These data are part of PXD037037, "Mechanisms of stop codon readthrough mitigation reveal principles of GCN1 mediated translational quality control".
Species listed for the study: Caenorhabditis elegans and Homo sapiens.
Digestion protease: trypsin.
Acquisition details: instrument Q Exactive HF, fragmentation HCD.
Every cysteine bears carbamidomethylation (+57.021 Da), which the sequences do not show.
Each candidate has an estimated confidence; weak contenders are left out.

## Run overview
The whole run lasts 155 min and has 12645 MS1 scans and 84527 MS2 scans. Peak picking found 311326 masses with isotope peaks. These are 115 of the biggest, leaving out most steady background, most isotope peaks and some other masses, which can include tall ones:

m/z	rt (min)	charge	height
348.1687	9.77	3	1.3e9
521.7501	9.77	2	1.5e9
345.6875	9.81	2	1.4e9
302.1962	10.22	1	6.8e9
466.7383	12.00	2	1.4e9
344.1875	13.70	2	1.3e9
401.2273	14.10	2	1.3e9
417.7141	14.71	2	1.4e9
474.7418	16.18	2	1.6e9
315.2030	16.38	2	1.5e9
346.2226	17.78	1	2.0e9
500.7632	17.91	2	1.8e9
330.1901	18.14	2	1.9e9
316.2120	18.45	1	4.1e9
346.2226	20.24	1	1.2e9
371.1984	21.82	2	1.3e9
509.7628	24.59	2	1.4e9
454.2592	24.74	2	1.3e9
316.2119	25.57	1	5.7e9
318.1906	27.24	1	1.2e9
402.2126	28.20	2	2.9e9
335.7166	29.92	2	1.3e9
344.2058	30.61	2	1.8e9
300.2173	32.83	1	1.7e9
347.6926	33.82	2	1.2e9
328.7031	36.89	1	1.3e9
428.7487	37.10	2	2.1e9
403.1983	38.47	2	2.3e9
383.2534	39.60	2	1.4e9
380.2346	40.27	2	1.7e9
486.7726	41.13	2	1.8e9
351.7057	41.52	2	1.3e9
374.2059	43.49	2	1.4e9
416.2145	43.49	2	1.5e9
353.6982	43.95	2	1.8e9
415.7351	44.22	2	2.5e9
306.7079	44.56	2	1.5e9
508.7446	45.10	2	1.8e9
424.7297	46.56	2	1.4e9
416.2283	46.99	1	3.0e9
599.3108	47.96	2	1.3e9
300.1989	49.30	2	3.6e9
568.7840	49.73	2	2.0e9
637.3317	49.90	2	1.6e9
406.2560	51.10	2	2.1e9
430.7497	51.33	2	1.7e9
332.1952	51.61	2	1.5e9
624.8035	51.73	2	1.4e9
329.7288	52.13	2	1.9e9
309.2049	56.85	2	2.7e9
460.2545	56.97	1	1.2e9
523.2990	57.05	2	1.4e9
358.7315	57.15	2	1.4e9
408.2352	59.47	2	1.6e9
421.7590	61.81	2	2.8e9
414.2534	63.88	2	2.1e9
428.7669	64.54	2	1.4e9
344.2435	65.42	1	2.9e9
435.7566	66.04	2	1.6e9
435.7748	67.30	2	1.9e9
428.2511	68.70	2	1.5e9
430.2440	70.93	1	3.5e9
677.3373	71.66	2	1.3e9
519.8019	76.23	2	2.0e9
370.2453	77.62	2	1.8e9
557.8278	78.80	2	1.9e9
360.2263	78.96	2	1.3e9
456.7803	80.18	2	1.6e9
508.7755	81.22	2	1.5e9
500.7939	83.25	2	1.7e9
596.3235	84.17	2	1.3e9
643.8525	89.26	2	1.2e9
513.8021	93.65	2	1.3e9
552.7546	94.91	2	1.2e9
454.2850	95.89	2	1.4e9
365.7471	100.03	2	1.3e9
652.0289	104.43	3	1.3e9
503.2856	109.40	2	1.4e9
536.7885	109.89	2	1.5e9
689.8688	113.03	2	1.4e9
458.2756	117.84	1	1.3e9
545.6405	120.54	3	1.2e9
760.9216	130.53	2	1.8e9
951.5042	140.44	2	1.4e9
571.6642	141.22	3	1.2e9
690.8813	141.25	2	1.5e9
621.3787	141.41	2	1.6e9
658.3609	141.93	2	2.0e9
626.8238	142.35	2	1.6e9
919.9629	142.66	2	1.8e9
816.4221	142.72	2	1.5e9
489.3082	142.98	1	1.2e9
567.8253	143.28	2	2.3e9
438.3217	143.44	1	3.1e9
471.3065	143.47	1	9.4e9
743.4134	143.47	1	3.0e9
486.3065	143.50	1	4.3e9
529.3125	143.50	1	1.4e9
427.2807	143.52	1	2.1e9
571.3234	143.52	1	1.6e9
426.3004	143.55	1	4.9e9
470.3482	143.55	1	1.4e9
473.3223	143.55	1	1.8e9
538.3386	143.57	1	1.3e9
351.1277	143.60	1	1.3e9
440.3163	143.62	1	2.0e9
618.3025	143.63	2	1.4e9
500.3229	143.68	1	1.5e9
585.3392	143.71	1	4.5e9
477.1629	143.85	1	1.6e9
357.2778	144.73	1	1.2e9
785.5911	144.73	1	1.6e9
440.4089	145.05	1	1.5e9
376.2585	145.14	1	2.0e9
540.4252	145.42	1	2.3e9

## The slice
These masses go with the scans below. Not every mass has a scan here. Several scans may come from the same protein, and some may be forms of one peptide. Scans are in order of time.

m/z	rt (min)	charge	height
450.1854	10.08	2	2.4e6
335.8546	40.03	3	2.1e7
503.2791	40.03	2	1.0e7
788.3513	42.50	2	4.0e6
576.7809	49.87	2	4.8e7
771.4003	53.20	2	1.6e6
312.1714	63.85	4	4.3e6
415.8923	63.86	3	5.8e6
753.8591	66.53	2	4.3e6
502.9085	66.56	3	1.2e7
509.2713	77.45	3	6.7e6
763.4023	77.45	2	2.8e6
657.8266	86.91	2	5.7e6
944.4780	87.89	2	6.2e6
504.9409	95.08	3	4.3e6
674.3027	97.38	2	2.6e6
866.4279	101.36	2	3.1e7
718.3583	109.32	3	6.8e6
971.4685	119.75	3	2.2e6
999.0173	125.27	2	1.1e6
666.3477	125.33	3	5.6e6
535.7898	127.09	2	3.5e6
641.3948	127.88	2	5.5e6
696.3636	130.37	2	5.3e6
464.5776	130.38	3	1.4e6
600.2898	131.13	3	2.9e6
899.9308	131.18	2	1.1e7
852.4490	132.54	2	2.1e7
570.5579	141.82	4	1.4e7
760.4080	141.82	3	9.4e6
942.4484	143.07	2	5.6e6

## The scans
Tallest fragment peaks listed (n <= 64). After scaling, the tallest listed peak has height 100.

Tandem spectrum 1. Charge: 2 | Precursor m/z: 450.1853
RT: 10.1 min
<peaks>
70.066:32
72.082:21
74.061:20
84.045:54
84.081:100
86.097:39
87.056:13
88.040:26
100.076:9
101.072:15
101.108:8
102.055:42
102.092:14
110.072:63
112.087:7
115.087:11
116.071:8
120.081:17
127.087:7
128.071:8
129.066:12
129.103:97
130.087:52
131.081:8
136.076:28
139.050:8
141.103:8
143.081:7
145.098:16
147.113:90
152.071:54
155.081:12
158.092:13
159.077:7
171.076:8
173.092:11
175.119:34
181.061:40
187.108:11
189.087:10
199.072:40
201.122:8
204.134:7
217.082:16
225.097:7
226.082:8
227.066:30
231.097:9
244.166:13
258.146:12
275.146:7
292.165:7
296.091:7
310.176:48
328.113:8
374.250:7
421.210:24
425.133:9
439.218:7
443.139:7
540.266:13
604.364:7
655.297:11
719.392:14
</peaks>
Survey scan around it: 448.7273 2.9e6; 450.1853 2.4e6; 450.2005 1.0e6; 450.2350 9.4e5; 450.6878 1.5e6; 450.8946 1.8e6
Matched peaks: {"74.06": "imm. T", "84.05": "imm. E-H2O", "84.08": "imm. K-NH3", "88.04": "imm. D", "101.11": "imm. K", "102.06": "a1", "129.10": "y1-H2O", "130.09": "y1-NH3", "136.08": "imm. Y", "147.11": "y1", "217.08": "a2", "227.07": "b2-H2O", "292.17": "y2-H2O", "310.18": "y2", "421.21": "y3-H2O", "439.22": "y3", "443.14": "b4-H2O", "540.27": "y4", "655.30": "y5"}
Leading candidate: EDDTEYK
Probability correct: 99%

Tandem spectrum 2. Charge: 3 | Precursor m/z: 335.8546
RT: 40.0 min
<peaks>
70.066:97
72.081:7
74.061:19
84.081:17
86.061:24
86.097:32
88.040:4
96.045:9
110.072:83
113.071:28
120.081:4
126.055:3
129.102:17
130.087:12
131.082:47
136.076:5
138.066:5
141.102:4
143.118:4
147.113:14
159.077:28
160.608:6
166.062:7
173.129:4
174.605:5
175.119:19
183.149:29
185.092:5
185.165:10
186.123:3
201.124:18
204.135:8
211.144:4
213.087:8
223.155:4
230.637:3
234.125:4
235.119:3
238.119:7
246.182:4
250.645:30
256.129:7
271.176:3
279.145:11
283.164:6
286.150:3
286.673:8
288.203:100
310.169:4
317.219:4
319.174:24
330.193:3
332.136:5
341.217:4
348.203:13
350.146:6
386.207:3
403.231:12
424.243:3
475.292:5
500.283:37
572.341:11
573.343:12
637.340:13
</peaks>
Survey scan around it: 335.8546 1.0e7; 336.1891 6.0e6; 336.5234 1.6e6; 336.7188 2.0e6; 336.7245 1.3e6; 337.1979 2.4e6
Matched peaks: {"70.07": "imm. P", "74.06": "imm. T", "86.10": "imm. L/I", "88.04": "imm. D", "110.07": "imm. H", "131.08": "a2", "159.08": "b2", "175.12": "y1", "183.15": "int(PI-CO)", "185.09": "int(PD-CO)", "211.14": "int(PI)", "213.09": "int(PD)", "235.12": "int(HP)", "238.12": "b3-H2O", "250.65": "y4^2", "256.13": "b3", "271.18": "y2-NH3", "283.16": "y7^3", "288.20": "y2", "310.17": "y5-H2O^2", "319.17": "y5^2", "348.20": "int(PIH)", "350.15": "int(HPD)", "386.21": "y3-NH3", "403.23": "y3", "424.24": "y7^2", "500.28": "y4", "637.34": "y5"}
Leading candidate: GTPIHPDIR
Probability correct: 99%

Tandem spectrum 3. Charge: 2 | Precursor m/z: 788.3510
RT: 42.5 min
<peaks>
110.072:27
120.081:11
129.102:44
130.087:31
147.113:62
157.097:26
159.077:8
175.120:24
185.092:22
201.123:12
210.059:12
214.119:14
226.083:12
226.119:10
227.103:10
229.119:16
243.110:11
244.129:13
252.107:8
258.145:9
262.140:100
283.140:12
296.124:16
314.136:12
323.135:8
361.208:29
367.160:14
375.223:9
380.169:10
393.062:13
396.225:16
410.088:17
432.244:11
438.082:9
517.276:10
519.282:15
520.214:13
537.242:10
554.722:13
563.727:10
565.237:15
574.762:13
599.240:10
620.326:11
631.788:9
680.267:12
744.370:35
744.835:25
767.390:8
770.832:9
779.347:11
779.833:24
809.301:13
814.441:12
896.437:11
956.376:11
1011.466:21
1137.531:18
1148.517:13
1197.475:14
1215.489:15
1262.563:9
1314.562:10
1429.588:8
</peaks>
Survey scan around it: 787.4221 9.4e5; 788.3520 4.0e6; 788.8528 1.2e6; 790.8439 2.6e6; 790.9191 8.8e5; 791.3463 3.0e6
Matched peaks: {"110.07": "imm. H", "120.08": "imm. F", "129.10": "y1-H2O", "130.09": "y1-NH3", "147.11": "y1", "157.10": "a2", "159.08": "int(SA)", "185.09": "b2", "227.10": "int(PE)", "244.13": "y2-H2O", "252.11": "int(NH)", "258.15": "int(SAV)", "262.14": "y2", "296.12": "b3-H2O", "314.14": "b3", "361.21": "y3", "432.24": "y4", "519.28": "y5", "520.21": "b9-H2O^2", "537.24": "a5", "563.73": "b10-H2O^2", "565.24": "b5", "574.76": "y10^2", "599.24": "b11-H2O^2", "620.33": "y6", "631.79": "y11^2", "680.27": "b6", "744.84": "y13^2", "767.39": "y7", "779.35": "precursor-H2O^2", "779.83": "precursor-NH3^2", "809.30": "b7", "896.44": "y8", "956.38": "b8", "1011.47": "y9", "1148.52": "y10", "1197.48": "b11-H2O", "1215.49": "b11", "1262.56": "y11", "1314.56": "b12", "1429.59": "b13"}
Leading candidate: SPENHDEFTSAVDK
Probability correct: 99%

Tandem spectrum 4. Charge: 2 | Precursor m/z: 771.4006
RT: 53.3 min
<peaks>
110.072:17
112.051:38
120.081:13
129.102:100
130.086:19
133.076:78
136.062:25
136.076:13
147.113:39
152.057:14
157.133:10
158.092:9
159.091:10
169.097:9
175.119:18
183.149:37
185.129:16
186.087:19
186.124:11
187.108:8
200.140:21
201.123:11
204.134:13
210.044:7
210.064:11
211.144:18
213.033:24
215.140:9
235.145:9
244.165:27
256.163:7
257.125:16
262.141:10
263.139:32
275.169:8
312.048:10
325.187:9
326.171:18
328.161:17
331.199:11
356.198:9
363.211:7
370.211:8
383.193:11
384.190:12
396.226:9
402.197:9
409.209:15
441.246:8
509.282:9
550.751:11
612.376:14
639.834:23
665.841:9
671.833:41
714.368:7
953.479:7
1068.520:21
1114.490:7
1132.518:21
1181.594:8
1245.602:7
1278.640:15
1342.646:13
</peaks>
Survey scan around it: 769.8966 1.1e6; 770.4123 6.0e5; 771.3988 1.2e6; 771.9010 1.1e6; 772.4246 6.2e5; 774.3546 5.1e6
Matched peaks: {"129.10": "y1-H2O", "130.09": "y1-NH3", "147.11": "y1", "200.14": "b2", "244.17": "y2", "326.17": "int(PLD)", "331.20": "y3", "383.19": "b7-H2O^2", "612.38": "y6", "639.83": "y12-CH4SO^2", "671.83": "y12^2", "1068.52": "y10-CH4SO", "1132.52": "y10", "1245.60": "y11", "1342.65": "y12"}
Leading candidate: AKPLDEEM[Oxidation]PLASPK
Probability correct: 99%

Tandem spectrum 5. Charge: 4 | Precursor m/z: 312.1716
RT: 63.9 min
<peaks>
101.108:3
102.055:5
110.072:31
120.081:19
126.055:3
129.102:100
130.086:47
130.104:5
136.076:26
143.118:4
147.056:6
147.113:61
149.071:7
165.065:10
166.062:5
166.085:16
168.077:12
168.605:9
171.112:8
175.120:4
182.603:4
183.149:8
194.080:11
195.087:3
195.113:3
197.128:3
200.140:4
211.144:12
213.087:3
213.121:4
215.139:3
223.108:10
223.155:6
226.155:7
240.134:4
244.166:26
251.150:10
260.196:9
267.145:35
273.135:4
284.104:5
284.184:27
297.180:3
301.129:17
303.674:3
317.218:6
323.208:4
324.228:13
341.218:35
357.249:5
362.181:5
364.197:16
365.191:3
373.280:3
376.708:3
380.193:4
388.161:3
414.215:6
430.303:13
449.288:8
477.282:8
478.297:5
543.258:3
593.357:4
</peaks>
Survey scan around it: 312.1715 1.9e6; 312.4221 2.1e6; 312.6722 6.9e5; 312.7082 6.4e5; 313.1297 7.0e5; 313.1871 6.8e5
Matched peaks: {"101.11": "imm. K", "102.06": "imm. E", "110.07": "imm. H", "120.08": "imm. F", "129.10": "y1-H2O", "130.09": "y1-NH3", "130.10": "y1-H2O iso1", "136.08": "imm. Y", "147.11": "y1", "171.11": "y3^2", "223.11": "a2", "226.16": "y2-H2O", "244.17": "y2", "323.21": "y3-H2O", "341.22": "y3", "362.18": "int(HLE-H2O)", "380.19": "int(HLE)", "388.16": "b3", "414.22": "int(YHL)", "543.26": "int(YHLE)"}
Leading candidate: SYHLEFKPPK
Probability correct: 90%

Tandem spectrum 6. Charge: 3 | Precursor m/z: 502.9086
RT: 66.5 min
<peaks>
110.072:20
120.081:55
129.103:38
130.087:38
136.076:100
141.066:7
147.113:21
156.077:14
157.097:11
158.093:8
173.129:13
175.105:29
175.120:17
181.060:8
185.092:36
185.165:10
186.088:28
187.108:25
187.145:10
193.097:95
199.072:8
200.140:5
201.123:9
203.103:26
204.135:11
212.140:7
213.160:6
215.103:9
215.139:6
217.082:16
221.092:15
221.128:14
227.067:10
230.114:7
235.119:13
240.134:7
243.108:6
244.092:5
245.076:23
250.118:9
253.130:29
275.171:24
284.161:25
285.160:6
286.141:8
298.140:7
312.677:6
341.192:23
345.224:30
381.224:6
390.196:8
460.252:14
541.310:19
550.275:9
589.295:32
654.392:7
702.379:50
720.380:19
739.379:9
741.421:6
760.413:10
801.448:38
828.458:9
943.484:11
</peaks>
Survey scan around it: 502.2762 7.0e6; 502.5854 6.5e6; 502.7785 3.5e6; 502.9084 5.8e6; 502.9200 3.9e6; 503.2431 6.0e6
Matched peaks: {"110.07": "imm. H", "129.10": "y1-H2O", "130.09": "y1-NH3", "136.08": "imm. Y", "147.11": "y1", "187.11": "y2-NH3", "193.10": "a2", "204.14": "y2", "221.09": "b2", "341.19": "y3", "541.31": "y5", "654.39": "y6", "741.42": "y7", "828.46": "y8", "943.48": "y9"}
Leading candidate: GYEDVDSSISLHGK
Probability correct: 99%

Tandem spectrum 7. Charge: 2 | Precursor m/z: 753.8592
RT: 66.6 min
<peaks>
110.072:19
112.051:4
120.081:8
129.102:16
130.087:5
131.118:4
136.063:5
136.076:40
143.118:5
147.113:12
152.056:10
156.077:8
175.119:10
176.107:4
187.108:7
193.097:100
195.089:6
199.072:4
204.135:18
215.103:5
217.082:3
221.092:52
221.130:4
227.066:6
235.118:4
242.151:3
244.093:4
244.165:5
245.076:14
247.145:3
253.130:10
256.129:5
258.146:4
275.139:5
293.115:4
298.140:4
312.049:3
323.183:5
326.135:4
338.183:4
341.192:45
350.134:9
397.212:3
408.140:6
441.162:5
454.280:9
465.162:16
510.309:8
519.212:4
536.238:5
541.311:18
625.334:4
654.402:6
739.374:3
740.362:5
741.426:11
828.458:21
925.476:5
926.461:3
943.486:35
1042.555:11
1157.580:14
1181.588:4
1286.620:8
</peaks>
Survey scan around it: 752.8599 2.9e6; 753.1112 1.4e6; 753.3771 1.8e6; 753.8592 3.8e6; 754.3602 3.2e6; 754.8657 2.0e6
The same neutral mass as scan 6, at another charge and at about the same time. Shared peaks include scan 6's b2, y1, y2, y3, y5, y7, y8 and y9.
Matched peaks: {"110.07": "imm. H", "129.10": "y1-H2O", "130.09": "y1-NH3", "136.08": "imm. Y", "147.11": "y1", "187.11": "y2-NH3", "193.10": "a2", "195.09": "int(HG)", "204.14": "y2", "215.10": "int(DV)", "217.08": "int(ED-CO)", "221.09": "b2", "227.07": "int(ED-H2O)", "245.08": "int(ED)", "293.12": "int(YE)", "323.18": "y3-H2O", "338.18": "int(SLH)", "341.19": "y3", "350.13": "b3", "408.14": "int(YED)", "454.28": "y4", "465.16": "b4", "541.31": "y5", "741.43": "y7", "828.46": "y8", "925.48": "y9-H2O", "926.46": "y9-NH3", "943.49": "y9", "1042.56": "y10", "1157.58": "y11", "1286.62": "y12"}
Leading candidate: GYEDVDSSISLHGK
Probability correct: 99%

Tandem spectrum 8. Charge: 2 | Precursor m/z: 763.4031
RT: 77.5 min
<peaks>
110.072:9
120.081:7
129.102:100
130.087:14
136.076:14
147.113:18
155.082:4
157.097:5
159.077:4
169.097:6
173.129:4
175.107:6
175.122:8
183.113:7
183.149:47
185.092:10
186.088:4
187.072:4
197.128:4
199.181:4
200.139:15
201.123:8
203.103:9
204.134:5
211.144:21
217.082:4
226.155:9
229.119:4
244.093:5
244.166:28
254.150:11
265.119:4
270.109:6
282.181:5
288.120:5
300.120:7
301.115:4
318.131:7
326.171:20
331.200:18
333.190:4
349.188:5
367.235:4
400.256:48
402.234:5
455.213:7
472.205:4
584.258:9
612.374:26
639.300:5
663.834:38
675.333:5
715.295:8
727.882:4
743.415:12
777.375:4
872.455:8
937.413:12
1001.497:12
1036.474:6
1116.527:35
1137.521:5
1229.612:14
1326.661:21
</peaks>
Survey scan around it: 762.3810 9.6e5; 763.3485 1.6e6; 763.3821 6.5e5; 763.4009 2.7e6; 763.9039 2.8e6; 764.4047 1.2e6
Compared with scan 4, the neutral mass is about 16.00 Da lighter. Shared peaks include scan 4's b2, y1, y2, y3 and y6. Shifted by that mass, divided by the ion's charge: that scan's y10 to 1116.53, y11 to 1229.61, y12 to 1326.66, y12^2 to 663.83.
Matched peaks: {"129.10": "y1-H2O", "130.09": "y1-NH3", "147.11": "y1", "183.11": "b2-NH3", "200.14": "b2", "226.16": "y2-H2O", "244.17": "y2", "282.18": "int(PLA)", "326.17": "int(PLD)", "331.20": "y3", "402.23": "y4", "455.21": "int(PLDE)", "584.26": "int(PLDEE)", "612.37": "y6", "663.83": "y12^2", "715.30": "int(PLDEEM)", "727.88": "y13^2", "743.42": "y7", "872.46": "y8", "1001.50": "y9", "1116.53": "y10", "1229.61": "y11", "1326.66": "y12"}
Leading candidate: AKPLDEEMPLASPK
Probability correct: 99%

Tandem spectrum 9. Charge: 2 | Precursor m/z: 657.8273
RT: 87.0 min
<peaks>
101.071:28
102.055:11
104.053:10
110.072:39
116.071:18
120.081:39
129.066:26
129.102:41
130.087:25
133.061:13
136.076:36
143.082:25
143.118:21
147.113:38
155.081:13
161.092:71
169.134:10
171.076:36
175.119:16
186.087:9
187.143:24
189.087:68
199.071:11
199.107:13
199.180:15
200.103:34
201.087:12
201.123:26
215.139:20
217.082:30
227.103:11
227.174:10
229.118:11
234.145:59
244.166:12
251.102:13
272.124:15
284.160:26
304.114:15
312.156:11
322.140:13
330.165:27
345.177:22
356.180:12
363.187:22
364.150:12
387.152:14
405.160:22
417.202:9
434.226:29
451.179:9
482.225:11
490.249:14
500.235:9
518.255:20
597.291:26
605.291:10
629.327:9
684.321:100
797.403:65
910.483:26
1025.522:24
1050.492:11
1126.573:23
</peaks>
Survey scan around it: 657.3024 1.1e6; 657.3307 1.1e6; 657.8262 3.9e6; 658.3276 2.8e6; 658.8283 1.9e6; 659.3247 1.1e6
Matched peaks: {"102.06": "imm. E", "129.10": "y1-H2O", "130.09": "y1-NH3", "136.08": "imm. Y", "147.11": "y1", "161.09": "a2", "171.08": "b2-H2O", "189.09": "b2", "199.07": "int(TD-H2O)", "199.18": "int(LI-CO)", "201.09": "int(AE)", "201.12": "int(IS)", "217.08": "int(TD)", "227.17": "int(LI)", "229.12": "int(DL)", "234.15": "y2", "251.10": "int(SY)", "272.12": "b3-H2O", "304.11": "int(STD)", "312.16": "int(TDL-H2O)", "322.14": "int(SYA)", "330.17": "int(TDL)", "345.18": "y3-H2O", "363.19": "y3", "364.15": "int(YAE)", "387.15": "b4-H2O", "405.16": "b4", "417.20": "y4-NH3", "434.23": "y4", "500.24": "b5-H2O", "597.29": "y5", "684.32": "y6", "797.40": "y7", "910.48": "y8", "1025.52": "y9", "1126.57": "y10"}
Leading candidate: TSTDLISYAESK
Probability correct: 99%

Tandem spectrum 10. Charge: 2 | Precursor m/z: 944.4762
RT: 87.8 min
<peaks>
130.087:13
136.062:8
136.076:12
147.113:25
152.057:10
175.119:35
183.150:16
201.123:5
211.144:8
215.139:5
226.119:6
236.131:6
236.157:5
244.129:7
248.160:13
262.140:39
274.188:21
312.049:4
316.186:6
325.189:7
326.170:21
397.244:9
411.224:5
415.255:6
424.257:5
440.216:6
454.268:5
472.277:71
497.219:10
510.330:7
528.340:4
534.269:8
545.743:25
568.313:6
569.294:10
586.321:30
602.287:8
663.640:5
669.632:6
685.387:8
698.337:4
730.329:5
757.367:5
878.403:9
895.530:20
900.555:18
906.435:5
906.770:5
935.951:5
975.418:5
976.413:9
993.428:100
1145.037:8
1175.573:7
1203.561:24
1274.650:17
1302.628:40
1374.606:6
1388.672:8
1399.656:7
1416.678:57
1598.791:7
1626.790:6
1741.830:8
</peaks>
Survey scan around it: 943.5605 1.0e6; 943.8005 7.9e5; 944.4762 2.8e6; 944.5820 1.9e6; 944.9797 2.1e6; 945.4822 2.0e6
Matched peaks: {"130.09": "y1-NH3", "147.11": "y1", "183.15": "int(PL-CO)", "211.14": "int(PL)", "244.13": "y2-H2O", "262.14": "y2", "325.19": "int(NPI)", "326.17": "int(DPL)", "424.26": "int(PLVN)", "440.22": "int(NPID)", "454.27": "y4-H2O", "472.28": "y4", "497.22": "b8^2", "534.27": "b4", "545.74": "b9^2", "568.31": "y5-H2O", "569.29": "y5-NH3", "586.32": "y5", "602.29": "b10^2", "685.39": "y6", "757.37": "b13^2", "878.40": "b7", "895.53": "y8", "975.42": "b8-H2O", "976.41": "b8-NH3", "993.43": "b8", "1175.57": "a10", "1203.56": "b10", "1302.63": "b11", "1399.66": "b12-NH3", "1416.68": "b12", "1741.83": "b15"}
Leading candidate: RFTESQEDPLVNPIDK
Probability correct: 99%

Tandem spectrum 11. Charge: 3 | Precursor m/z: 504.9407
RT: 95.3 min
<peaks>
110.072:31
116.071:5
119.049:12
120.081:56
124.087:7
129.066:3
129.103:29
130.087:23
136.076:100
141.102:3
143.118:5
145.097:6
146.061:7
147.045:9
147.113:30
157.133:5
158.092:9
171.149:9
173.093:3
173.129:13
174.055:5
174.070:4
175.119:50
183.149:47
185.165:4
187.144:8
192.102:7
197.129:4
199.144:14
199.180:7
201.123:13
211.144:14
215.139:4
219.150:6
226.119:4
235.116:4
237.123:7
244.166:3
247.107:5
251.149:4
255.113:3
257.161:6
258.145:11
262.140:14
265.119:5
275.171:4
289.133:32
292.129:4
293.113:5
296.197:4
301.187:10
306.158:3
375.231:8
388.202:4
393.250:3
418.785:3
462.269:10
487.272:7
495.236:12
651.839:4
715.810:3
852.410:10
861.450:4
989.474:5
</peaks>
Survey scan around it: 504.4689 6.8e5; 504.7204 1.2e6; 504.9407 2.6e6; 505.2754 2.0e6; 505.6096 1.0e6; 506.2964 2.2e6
Matched peaks: {"110.07": "imm. H", "129.10": "y1-H2O", "130.09": "y1-NH3", "136.08": "imm. Y", "147.11": "y1", "183.15": "a2", "211.14": "b2", "262.14": "y2", "393.25": "b4-H2O", "495.24": "y8^2", "651.84": "y11^2", "852.41": "y7", "989.47": "y8"}
Leading candidate: PLSILHGEYQIDK
Probability correct: 99%

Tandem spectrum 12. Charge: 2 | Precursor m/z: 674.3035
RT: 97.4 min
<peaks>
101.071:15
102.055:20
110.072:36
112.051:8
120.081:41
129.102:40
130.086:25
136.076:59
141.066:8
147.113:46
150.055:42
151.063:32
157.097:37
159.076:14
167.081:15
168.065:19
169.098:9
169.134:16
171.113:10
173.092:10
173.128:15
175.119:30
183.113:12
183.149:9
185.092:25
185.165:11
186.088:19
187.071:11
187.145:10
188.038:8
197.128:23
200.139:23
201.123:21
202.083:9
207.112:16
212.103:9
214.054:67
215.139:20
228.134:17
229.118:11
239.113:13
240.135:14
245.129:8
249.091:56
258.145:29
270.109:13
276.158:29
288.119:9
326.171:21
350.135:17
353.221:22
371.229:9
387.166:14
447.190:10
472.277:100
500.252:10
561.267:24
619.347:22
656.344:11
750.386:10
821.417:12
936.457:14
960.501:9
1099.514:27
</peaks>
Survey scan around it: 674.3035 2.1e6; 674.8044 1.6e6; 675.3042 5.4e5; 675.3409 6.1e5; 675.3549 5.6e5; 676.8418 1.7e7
Matched peaks: {"102.06": "imm. E", "120.08": "imm. F", "129.10": "y1-H2O", "130.09": "y1-NH3", "136.08": "imm. Y", "147.11": "y1", "185.09": "b2-CH4SO", "249.09": "b2", "258.15": "y2-H2O", "276.16": "y2", "326.17": "int(PVE)", "350.14": "int(YDA)", "472.28": "y4", "619.35": "y5", "750.39": "y6", "821.42": "y7", "936.46": "y8", "1099.51": "y9"}
Leading candidate: TM[Oxidation]YDAMFPVEK
Probability correct: 99%

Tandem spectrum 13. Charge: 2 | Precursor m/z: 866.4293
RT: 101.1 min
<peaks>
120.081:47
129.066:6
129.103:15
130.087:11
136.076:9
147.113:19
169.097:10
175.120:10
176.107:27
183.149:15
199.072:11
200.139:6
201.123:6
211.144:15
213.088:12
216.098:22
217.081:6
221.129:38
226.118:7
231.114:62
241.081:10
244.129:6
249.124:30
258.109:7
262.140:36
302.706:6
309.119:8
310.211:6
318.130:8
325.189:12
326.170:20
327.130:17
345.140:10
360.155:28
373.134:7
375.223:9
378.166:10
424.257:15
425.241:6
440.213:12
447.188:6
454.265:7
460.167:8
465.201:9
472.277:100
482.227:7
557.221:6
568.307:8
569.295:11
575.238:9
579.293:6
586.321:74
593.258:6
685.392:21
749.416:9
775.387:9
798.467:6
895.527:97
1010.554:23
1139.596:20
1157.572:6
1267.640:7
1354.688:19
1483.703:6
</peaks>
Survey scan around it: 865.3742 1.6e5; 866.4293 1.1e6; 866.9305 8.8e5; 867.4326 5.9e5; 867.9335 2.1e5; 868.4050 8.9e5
Compared with scan 10, this peptide measures about 156.09 Da lighter. Shared peaks include that scan's y1, y2, y4, y5, y6 and y8. Moved by the same mass: scan 10's b4 to 378.17 (b3 here).
Matched peaks: {"120.08": "imm. F", "129.10": "y1-H2O", "130.09": "y1-NH3", "147.11": "y1", "183.15": "int(PL-CO)", "199.07": "int(ES-H2O)", "211.14": "int(PL)", "213.09": "int(DP)", "216.10": "int(SQ)", "217.08": "int(ES)", "221.13": "a2", "231.11": "b2-H2O", "244.13": "y2-H2O", "249.12": "b2", "258.11": "int(QE)", "262.14": "y2", "310.21": "int(PLV)", "318.13": "int(TES)", "325.19": "int(NPI)", "326.17": "int(DPL)", "327.13": "int(ESQ-H2O)", "345.14": "int(ESQ)", "360.16": "b3-H2O", "373.13": "int(QED)", "375.22": "y3", "378.17": "b3", "424.26": "int(PLVN)", "425.24": "int(DPLV)", "440.21": "int(NPID)", "447.19": "b4-H2O", "454.27": "y4-H2O", "460.17": "int(SQED)", "465.20": "b4", "472.28": "y4", "568.31": "y5-H2O", "569.30": "y5-NH3", "586.32": "y5", "593.26": "b5", "685.39": "y6", "798.47": "y7", "895.53": "y8", "1010.55": "y9", "1139.60": "y10", "1354.69": "y12"}
Leading candidate: FTESQEDPLVNPIDK
Probability correct: 99%

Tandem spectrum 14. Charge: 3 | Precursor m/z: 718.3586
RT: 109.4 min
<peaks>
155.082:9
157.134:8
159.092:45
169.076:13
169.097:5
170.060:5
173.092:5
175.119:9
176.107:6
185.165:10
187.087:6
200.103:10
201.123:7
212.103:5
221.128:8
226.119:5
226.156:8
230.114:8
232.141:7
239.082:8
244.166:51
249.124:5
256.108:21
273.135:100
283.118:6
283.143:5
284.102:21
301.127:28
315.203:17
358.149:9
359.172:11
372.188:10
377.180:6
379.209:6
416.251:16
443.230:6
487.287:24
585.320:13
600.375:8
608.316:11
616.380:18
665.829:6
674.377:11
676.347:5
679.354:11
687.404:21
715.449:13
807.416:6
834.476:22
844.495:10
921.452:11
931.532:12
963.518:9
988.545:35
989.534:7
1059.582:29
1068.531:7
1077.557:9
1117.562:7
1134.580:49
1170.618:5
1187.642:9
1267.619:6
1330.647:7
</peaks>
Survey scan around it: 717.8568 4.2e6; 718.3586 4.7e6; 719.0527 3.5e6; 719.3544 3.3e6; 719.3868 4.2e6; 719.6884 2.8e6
Matched peaks: none made
Leading candidate: no peptide assigned

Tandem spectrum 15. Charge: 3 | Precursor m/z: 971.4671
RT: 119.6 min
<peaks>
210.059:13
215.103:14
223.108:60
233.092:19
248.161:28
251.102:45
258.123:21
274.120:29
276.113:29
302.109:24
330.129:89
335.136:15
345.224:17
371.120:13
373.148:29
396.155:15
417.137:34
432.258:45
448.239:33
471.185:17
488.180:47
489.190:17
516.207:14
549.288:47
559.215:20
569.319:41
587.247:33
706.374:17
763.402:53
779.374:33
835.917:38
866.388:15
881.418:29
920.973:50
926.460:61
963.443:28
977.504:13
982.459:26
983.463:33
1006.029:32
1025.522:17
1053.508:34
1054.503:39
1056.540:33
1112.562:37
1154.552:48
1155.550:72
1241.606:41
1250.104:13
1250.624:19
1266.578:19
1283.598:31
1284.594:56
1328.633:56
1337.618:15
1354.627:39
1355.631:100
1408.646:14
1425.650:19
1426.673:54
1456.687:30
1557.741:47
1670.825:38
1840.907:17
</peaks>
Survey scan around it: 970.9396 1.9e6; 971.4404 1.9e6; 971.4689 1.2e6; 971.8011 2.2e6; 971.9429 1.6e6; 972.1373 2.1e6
Matched peaks: {"223.11": "a2", "233.09": "b2-H2O", "251.10": "b2", "335.14": "int(YGN)", "345.22": "y3", "396.16": "b3-H2O", "432.26": "y4", "471.19": "b4", "569.32": "y5", "706.37": "y6", "763.40": "y7", "779.37": "y14^2", "835.92": "y15^2", "920.97": "y17^2", "926.46": "y8", "977.50": "y18^2", "1006.03": "y19^2", "1025.52": "y9", "1056.54": "y20^2", "1112.56": "y10", "1241.61": "y11", "1250.10": "y24^2", "1284.59": "b24^2", "1328.63": "y12", "1337.62": "b13-H2O", "1355.63": "b13", "1456.69": "b14", "1557.74": "y14", "1670.83": "y15", "1840.91": "y17"}
Leading candidate: YSYGNTDTGLGILTQSESVYGHHSGIR
Probability correct: 99%

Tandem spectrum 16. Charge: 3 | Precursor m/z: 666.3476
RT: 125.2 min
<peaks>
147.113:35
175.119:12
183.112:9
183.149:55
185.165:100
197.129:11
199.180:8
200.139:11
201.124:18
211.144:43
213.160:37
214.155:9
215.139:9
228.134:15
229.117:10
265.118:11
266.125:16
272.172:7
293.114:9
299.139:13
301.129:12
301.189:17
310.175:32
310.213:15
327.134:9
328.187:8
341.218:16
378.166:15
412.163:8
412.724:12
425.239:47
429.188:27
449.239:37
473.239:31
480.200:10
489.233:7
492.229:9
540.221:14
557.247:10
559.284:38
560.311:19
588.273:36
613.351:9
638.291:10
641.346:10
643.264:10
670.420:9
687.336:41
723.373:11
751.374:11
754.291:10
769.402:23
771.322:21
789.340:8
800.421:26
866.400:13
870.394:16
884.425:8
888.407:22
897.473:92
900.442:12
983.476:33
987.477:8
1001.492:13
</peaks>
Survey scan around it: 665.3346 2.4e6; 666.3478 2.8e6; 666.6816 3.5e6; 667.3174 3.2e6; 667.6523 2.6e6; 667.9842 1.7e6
Matched peaks: {"147.11": "y1", "183.11": "int(TV-H2O)", "183.15": "int(PL-CO)", "185.17": "a2", "197.13": "int(VP)", "200.14": "int(VQ-CO)", "201.12": "int(TV)", "211.14": "int(PL)", "213.16": "b2", "228.13": "int(VQ)", "266.13": "int(HQ)", "299.14": "int(YY-CO)", "301.13": "int(YH)", "310.18": "y2", "310.21": "int(VPL)", "327.13": "int(YY)", "328.19": "int(LVD)", "341.22": "b3", "378.17": "int(VDY)", "425.24": "int(PLVD)", "429.19": "int(QYH)", "449.24": "y7^2", "473.24": "y3", "557.25": "int(QYHQ)", "588.27": "y4", "613.35": "a5", "641.35": "b5", "687.34": "y5", "769.40": "b6", "800.42": "y6", "884.43": "y14-NH3^2", "897.47": "y7", "900.44": "b7", "983.48": "b8-H2O", "1001.49": "b8"}
Leading candidate: LVQYHQMTVPLVDYYK
Probability correct: 99%

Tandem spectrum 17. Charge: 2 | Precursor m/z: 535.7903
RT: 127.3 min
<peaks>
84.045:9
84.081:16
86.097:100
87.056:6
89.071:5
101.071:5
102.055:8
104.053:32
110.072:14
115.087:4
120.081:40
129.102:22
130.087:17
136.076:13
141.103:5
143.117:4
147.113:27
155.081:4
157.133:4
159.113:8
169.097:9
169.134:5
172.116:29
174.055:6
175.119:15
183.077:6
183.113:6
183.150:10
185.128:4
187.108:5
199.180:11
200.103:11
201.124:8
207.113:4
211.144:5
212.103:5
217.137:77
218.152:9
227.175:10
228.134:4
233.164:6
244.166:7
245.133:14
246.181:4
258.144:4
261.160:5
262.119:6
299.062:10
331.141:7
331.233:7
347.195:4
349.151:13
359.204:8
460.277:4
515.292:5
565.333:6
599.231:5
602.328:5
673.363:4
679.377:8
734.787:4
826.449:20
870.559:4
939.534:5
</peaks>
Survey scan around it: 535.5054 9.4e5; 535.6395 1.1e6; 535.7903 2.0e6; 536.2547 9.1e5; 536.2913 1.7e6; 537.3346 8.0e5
Matched peaks: {"84.08": "imm. K-NH3", "86.10": "imm. L/I", "87.06": "imm. N", "104.05": "imm. M", "120.08": "imm. F", "129.10": "y1-H2O", "130.09": "y1-NH3", "147.11": "y1", "157.13": "int(IA-CO)", "185.13": "int(IA)", "201.12": "y2-NH3", "217.14": "a2", "218.15": "y2", "233.16": "int(LF-CO)", "245.13": "b2", "261.16": "int(LF)", "262.12": "int(FN)", "331.14": "int(FNS-H2O)", "331.23": "y3", "349.15": "int(FNS)", "565.33": "y5", "679.38": "y6", "826.45": "y7", "939.53": "y8"}
Leading candidate: MLFNSFIAK
Probability correct: 99%

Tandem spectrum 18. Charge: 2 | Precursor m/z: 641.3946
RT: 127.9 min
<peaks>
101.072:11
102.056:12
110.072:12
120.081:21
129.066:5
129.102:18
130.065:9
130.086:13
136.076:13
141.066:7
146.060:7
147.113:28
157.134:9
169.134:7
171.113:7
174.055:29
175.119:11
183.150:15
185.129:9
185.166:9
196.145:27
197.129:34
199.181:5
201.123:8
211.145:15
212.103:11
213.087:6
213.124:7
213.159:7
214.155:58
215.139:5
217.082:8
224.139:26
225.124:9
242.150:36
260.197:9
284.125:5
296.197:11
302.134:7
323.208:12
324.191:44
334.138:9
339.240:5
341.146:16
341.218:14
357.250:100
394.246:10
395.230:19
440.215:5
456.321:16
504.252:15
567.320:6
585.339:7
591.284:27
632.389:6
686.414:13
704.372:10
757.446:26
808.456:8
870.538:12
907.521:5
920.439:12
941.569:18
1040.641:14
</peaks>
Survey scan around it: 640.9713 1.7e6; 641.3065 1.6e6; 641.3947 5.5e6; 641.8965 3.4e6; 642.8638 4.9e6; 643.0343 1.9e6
Matched peaks: {"101.07": "a1", "102.06": "imm. E", "129.10": "y1-H2O", "130.09": "y1-NH3", "147.11": "y1", "157.13": "int(AL-CO)", "169.13": "int(VP-CO)", "171.11": "int(VA)", "183.15": "int(PL-CO)", "185.13": "int(AL)", "185.17": "int(LV-CO)", "197.13": "int(VP)", "211.15": "int(PL)", "213.16": "int(LV)", "214.16": "a2", "224.14": "b2-H2O", "225.12": "b2-NH3", "242.15": "b2", "260.20": "y2", "284.13": "int(ATE-H2O)", "302.13": "int(ATE)", "323.21": "b3-H2O", "324.19": "b3-NH3", "339.24": "y3-H2O", "341.22": "b3", "357.25": "y3", "394.25": "b4-H2O", "395.23": "b4-NH3", "456.32": "y4", "632.39": "precursor-H2O^2", "686.41": "y6", "757.45": "y7", "808.46": "b8-H2O", "870.54": "y8", "907.52": "b9-H2O", "941.57": "y9", "1040.64": "y10"}
Leading candidate: QLVALATEVPLK
Probability correct: 99%

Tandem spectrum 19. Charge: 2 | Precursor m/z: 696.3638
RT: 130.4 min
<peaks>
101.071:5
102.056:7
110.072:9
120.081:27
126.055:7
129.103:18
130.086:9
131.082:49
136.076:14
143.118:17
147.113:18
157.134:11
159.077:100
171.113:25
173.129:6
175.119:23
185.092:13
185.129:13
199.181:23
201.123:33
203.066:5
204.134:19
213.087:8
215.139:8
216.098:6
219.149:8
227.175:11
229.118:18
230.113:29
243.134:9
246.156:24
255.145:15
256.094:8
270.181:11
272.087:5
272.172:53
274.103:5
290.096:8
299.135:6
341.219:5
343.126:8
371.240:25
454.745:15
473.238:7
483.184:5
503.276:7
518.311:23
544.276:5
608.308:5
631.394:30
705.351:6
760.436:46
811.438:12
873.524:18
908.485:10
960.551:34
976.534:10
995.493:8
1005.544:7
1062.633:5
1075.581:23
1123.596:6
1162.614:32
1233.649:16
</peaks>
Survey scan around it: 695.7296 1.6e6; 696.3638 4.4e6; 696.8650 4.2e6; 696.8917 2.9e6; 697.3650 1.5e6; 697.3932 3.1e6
Matched peaks: {"102.06": "imm. E", "120.08": "imm. F", "131.08": "a2", "159.08": "b2", "173.13": "int(SI-CO)", "175.12": "y1", "201.12": "int(SI)", "203.07": "int(SD)", "215.14": "int(IE-CO)", "230.11": "b3", "243.13": "int(IE)", "255.15": "y2-NH3", "256.09": "int(ASD-H2O)", "272.17": "y2", "274.10": "int(ASD)", "299.14": "b4-H2O", "371.24": "y3", "518.31": "y4", "631.39": "y5", "760.44": "y6", "873.52": "y7", "960.55": "y8", "1075.58": "y9", "1162.61": "y10", "1233.65": "y11"}
Leading candidate: SAASDSIELFVPR
Probability correct: 99%

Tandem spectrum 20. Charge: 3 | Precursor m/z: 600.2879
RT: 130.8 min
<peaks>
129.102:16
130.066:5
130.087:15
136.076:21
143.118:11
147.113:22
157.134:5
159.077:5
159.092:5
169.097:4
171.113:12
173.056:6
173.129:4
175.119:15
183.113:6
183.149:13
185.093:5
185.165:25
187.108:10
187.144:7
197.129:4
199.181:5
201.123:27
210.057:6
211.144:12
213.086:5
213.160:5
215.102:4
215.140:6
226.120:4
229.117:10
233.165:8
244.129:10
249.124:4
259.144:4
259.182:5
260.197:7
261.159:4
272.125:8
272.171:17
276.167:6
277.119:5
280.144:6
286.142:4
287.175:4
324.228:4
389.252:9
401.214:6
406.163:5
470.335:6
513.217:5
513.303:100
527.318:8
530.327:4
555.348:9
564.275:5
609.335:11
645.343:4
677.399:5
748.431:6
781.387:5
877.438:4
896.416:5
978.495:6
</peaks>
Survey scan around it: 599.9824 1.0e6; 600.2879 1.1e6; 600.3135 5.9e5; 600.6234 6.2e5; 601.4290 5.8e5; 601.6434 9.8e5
Matched peaks: {"136.08": "imm. Y", "143.12": "a2", "171.11": "b2", "175.12": "y1", "259.14": "y2-NH3", "276.17": "y2", "389.25": "y3", "609.34": "y5", "781.39": "y7", "896.42": "y8"}
Leading candidate: AVFEELDVDGDGYITR
Probability correct: 90%
Further peaks fit a co-eluting peptide: GDVLPLSHTITFDEPR/3 at m/z 599.65, with b2 173.06, b3 272.13, y2 272.17, y3 401.21, y7 877.44, y8 978.50

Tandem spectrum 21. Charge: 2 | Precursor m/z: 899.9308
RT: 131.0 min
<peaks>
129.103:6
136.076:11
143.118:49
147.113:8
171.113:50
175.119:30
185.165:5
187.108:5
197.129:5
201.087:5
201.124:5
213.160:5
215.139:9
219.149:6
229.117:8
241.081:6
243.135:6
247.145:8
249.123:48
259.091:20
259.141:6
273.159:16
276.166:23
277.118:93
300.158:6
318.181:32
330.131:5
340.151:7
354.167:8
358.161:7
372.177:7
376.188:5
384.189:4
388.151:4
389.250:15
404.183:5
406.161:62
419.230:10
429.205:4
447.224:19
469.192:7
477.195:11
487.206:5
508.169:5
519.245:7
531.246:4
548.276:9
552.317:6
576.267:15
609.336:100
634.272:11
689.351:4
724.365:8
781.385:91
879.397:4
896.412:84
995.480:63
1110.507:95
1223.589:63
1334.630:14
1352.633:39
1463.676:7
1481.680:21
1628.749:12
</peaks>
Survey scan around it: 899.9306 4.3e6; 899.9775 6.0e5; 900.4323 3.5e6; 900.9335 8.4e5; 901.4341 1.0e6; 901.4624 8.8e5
Same neutral mass as scan 20, at another charge and at about the same time. Shared peaks include scan 20's b2, y1, y2, y3, y5, y7 and y8.
Matched peaks: {"136.08": "imm. Y", "143.12": "a2", "171.11": "b2", "175.12": "y1", "197.13": "int(IT-H2O)", "201.12": "int(LD-CO)", "215.14": "int(IT)", "219.15": "int(VF-CO)", "229.12": "int(LD)", "241.08": "int(EE-H2O)", "243.14": "int(EL)", "247.15": "int(VF)", "249.12": "int(FE-CO)", "259.09": "int(EE)", "259.14": "y2-NH3", "276.17": "y2", "277.12": "int(FE)", "318.18": "b3", "330.13": "int(DVD)", "340.15": "int(ELD-H2O)", "354.17": "int(EEL-H2O)", "358.16": "int(ELD)", "372.18": "int(EEL)", "376.19": "int(VFE)", "388.15": "int(FEE-H2O)", "389.25": "y3", "406.16": "int(FEE)", "419.23": "a4", "447.22": "b4", "487.21": "int(EELD)", "519.25": "int(FEEL)", "548.28": "a5", "552.32": "y4", "576.27": "b5", "609.34": "y5", "689.35": "b6", "724.37": "y6", "781.39": "y7", "896.41": "y8", "995.48": "y9", "1110.51": "y10", "1223.59": "y11", "1334.63": "y12-H2O", "1352.63": "y12", "1463.68": "y13-H2O", "1481.68": "y13", "1628.75": "y14"}
Leading candidate: AVFEELDVDGDGYITR
Probability correct: 99%

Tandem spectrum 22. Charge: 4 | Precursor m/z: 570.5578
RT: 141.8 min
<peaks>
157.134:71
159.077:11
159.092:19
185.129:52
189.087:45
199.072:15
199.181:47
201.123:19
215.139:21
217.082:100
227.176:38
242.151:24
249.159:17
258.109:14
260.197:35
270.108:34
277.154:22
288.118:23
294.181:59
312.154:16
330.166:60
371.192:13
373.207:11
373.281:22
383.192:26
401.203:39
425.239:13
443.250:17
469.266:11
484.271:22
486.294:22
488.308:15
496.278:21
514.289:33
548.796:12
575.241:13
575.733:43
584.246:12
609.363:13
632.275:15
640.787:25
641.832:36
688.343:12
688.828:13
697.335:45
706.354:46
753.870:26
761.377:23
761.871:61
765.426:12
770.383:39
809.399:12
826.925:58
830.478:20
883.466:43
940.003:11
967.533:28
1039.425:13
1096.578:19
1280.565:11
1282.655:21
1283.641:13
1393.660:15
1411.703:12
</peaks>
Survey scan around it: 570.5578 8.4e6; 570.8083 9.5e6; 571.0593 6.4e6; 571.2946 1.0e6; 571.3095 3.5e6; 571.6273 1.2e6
Matched peaks: {"157.13": "a2", "159.08": "int(AS)", "159.09": "imm. W", "185.13": "b2", "189.09": "int(SE-CO)", "199.07": "int(SE-H2O)", "199.18": "int(IL-CO)", "217.08": "int(SE)", "227.18": "int(IL)", "242.15": "int(LQ)", "258.11": "int(QE)", "260.20": "y2", "270.11": "int(ASE-H2O)", "288.12": "int(ASE)", "312.15": "int(SEI-H2O)", "330.17": "int(SEI)", "371.19": "int(LQE)", "373.21": "a4", "373.28": "y3", "383.19": "b4-H2O", "401.20": "b4", "443.25": "int(SEIL)", "484.27": "y8^2", "486.29": "a5", "488.31": "y4", "496.28": "b5-H2O", "514.29": "b5", "548.80": "y9^2", "609.36": "b6-H2O", "641.83": "y10^2", "706.35": "y11^2", "761.38": "y12-H2O^2", "761.87": "y12-NH3^2", "770.38": "y12^2", "826.93": "y13^2", "830.48": "y7", "883.47": "y14^2", "940.00": "y15^2", "967.53": "y8", "1096.58": "y9", "1282.66": "y10", "1411.70": "y11"}
Leading candidate: LASEILLQEWEHARDDLLK
Probability correct: 99%

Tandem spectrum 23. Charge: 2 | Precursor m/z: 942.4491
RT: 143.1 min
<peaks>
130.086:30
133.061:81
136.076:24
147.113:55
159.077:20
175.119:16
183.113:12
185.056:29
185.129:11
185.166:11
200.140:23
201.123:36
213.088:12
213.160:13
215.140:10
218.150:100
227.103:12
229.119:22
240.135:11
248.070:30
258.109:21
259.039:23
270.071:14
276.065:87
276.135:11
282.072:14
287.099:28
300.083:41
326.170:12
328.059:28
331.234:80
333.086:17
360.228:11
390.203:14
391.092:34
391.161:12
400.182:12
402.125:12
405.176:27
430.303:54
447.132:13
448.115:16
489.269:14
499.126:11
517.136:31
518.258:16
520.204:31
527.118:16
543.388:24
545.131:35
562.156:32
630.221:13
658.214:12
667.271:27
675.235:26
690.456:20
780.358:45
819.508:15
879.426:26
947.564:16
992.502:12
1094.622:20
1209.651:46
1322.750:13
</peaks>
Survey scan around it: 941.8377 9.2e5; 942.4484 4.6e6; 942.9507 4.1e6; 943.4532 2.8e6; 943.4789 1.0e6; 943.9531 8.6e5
Matched peaks: {"130.09": "y1-NH3", "147.11": "y1", "185.13": "int(IA)", "185.17": "int(LV-CO)", "200.14": "y2-H2O", "201.12": "y2-NH3", "213.16": "int(LV)", "218.15": "y2", "229.12": "int(ID)", "248.07": "a2", "258.11": "int(QE)", "276.07": "b2", "276.14": "int(FQ)", "287.10": "int(DGN)", "331.23": "y3", "333.09": "int(CDG)", "360.23": "int(FLV)", "390.20": "int(EFL)", "391.09": "b3", "391.16": "int(DFQ)", "400.18": "int(DGNI)", "405.18": "int(FQE)", "430.30": "y4", "447.13": "int(CDGN)", "448.12": "b4", "489.27": "int(EFLV)", "518.26": "int(QEFL)", "520.20": "int(DFQE)", "543.39": "y5", "545.13": "b5-NH3", "562.16": "b5", "658.21": "b6-NH3", "675.24": "b6", "690.46": "y6", "819.51": "y7", "947.56": "y8", "1094.62": "y9", "1209.65": "y10", "1322.75": "y11"}
Leading candidate: DCDGNIDFQEFLVIAK
Probability correct: 99%

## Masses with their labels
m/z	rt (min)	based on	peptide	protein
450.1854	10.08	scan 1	EDDTEYK	kin-2
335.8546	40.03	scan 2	GTPIHPDIR	pam-1
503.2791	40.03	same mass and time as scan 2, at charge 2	GTPIHPDIR	pam-1
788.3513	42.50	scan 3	SPENHDEFTSAVDK	DUF4091 domain-containing protein (Q19938)
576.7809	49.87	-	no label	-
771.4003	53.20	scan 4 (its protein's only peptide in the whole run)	AKPLDEEM[Oxidation]PLASPK	cox-10 (rests on one peptide)
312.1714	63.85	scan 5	SYHLEFKPPK	let-754
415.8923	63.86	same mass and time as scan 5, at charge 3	SYHLEFKPPK	let-754
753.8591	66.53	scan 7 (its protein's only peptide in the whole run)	GYEDVDSSISLHGK	K02D10.1 (rests on one peptide)
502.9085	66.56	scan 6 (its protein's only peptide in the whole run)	GYEDVDSSISLHGK	K02D10.1 (rests on one peptide)
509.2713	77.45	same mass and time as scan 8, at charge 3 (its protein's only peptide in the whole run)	AKPLDEEMPLASPK	cox-10 (rests on one peptide)
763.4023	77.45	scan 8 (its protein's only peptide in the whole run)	AKPLDEEMPLASPK	cox-10 (rests on one peptide)
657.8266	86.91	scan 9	TSTDLISYAESK	protein disulfide-isomerase (Q9XTU8)
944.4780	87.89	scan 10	RFTESQEDPLVNPIDK	gpc-2
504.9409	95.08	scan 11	PLSILHGEYQIDK	DUF4091 domain-containing protein (Q19938)
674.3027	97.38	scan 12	TM[Oxidation]YDAMFPVEK	kin-2
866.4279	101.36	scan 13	FTESQEDPLVNPIDK	gpc-2
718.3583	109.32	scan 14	no label	-
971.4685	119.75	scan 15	YSYGNTDTGLGILTQSESVYGHHSGIR	C18B2.3
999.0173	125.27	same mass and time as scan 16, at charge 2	LVQYHQMTVPLVDYYK	let-754
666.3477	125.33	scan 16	LVQYHQMTVPLVDYYK	let-754
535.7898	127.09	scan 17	MLFNSFIAK	abhd-3.1
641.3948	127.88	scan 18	QLVALATEVPLK	GLOBIN domain-containing protein (C6KRL2)
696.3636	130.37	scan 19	SAASDSIELFVPR	abhd-3.1
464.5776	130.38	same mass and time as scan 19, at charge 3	SAASDSIELFVPR	abhd-3.1
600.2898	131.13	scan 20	AVFEELDVDGDGYITR	cal-5
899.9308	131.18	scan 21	AVFEELDVDGDGYITR	cal-5
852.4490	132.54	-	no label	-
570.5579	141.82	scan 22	LASEILLQEWEHARDDLLK	eif-3.E
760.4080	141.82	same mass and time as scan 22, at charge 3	LASEILLQEWEHARDDLLK	eif-3.E
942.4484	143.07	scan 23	DCDGNIDFQEFLVIAK	cal-5

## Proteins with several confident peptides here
- Scans 1 and 12: 2 peptides of cAMP-dependent protein kinase regulatory subunit (kin-2, P30625). These scans cover residues 93-99 and 133-143 of its 366 residues.
- Scans 3 and 11: 2 peptides of DUF4091 domain-containing protein (CELE_F31E8.5, Q19938). These scans cover residues 38-50 and 164-177 of its 472 residues.
- Scans 5 and 16: 2 peptides of Adenylate kinase (let-754, P34346). These scans cover residues 162-171 and 198-213 of its 251 residues.
- Scans 10 and 13: 2 peptides of G protein gamma domain-containing protein (gpc-2, G5ECT6). These scans cover residues 33-48 of its 62 residues.
- Scans 17 and 19: 2 peptides of AB hydrolase-1 domain-containing protein (abhd-3.1, Q9U1Z6). These scans cover residues 221-242 of its 375 residues.
- Scans 20, 21 and 23: 2 peptides of EF-hand domain-containing protein (cal-5, Q18136). These scans cover residues 69-84 and 94-109 of its 156 residues.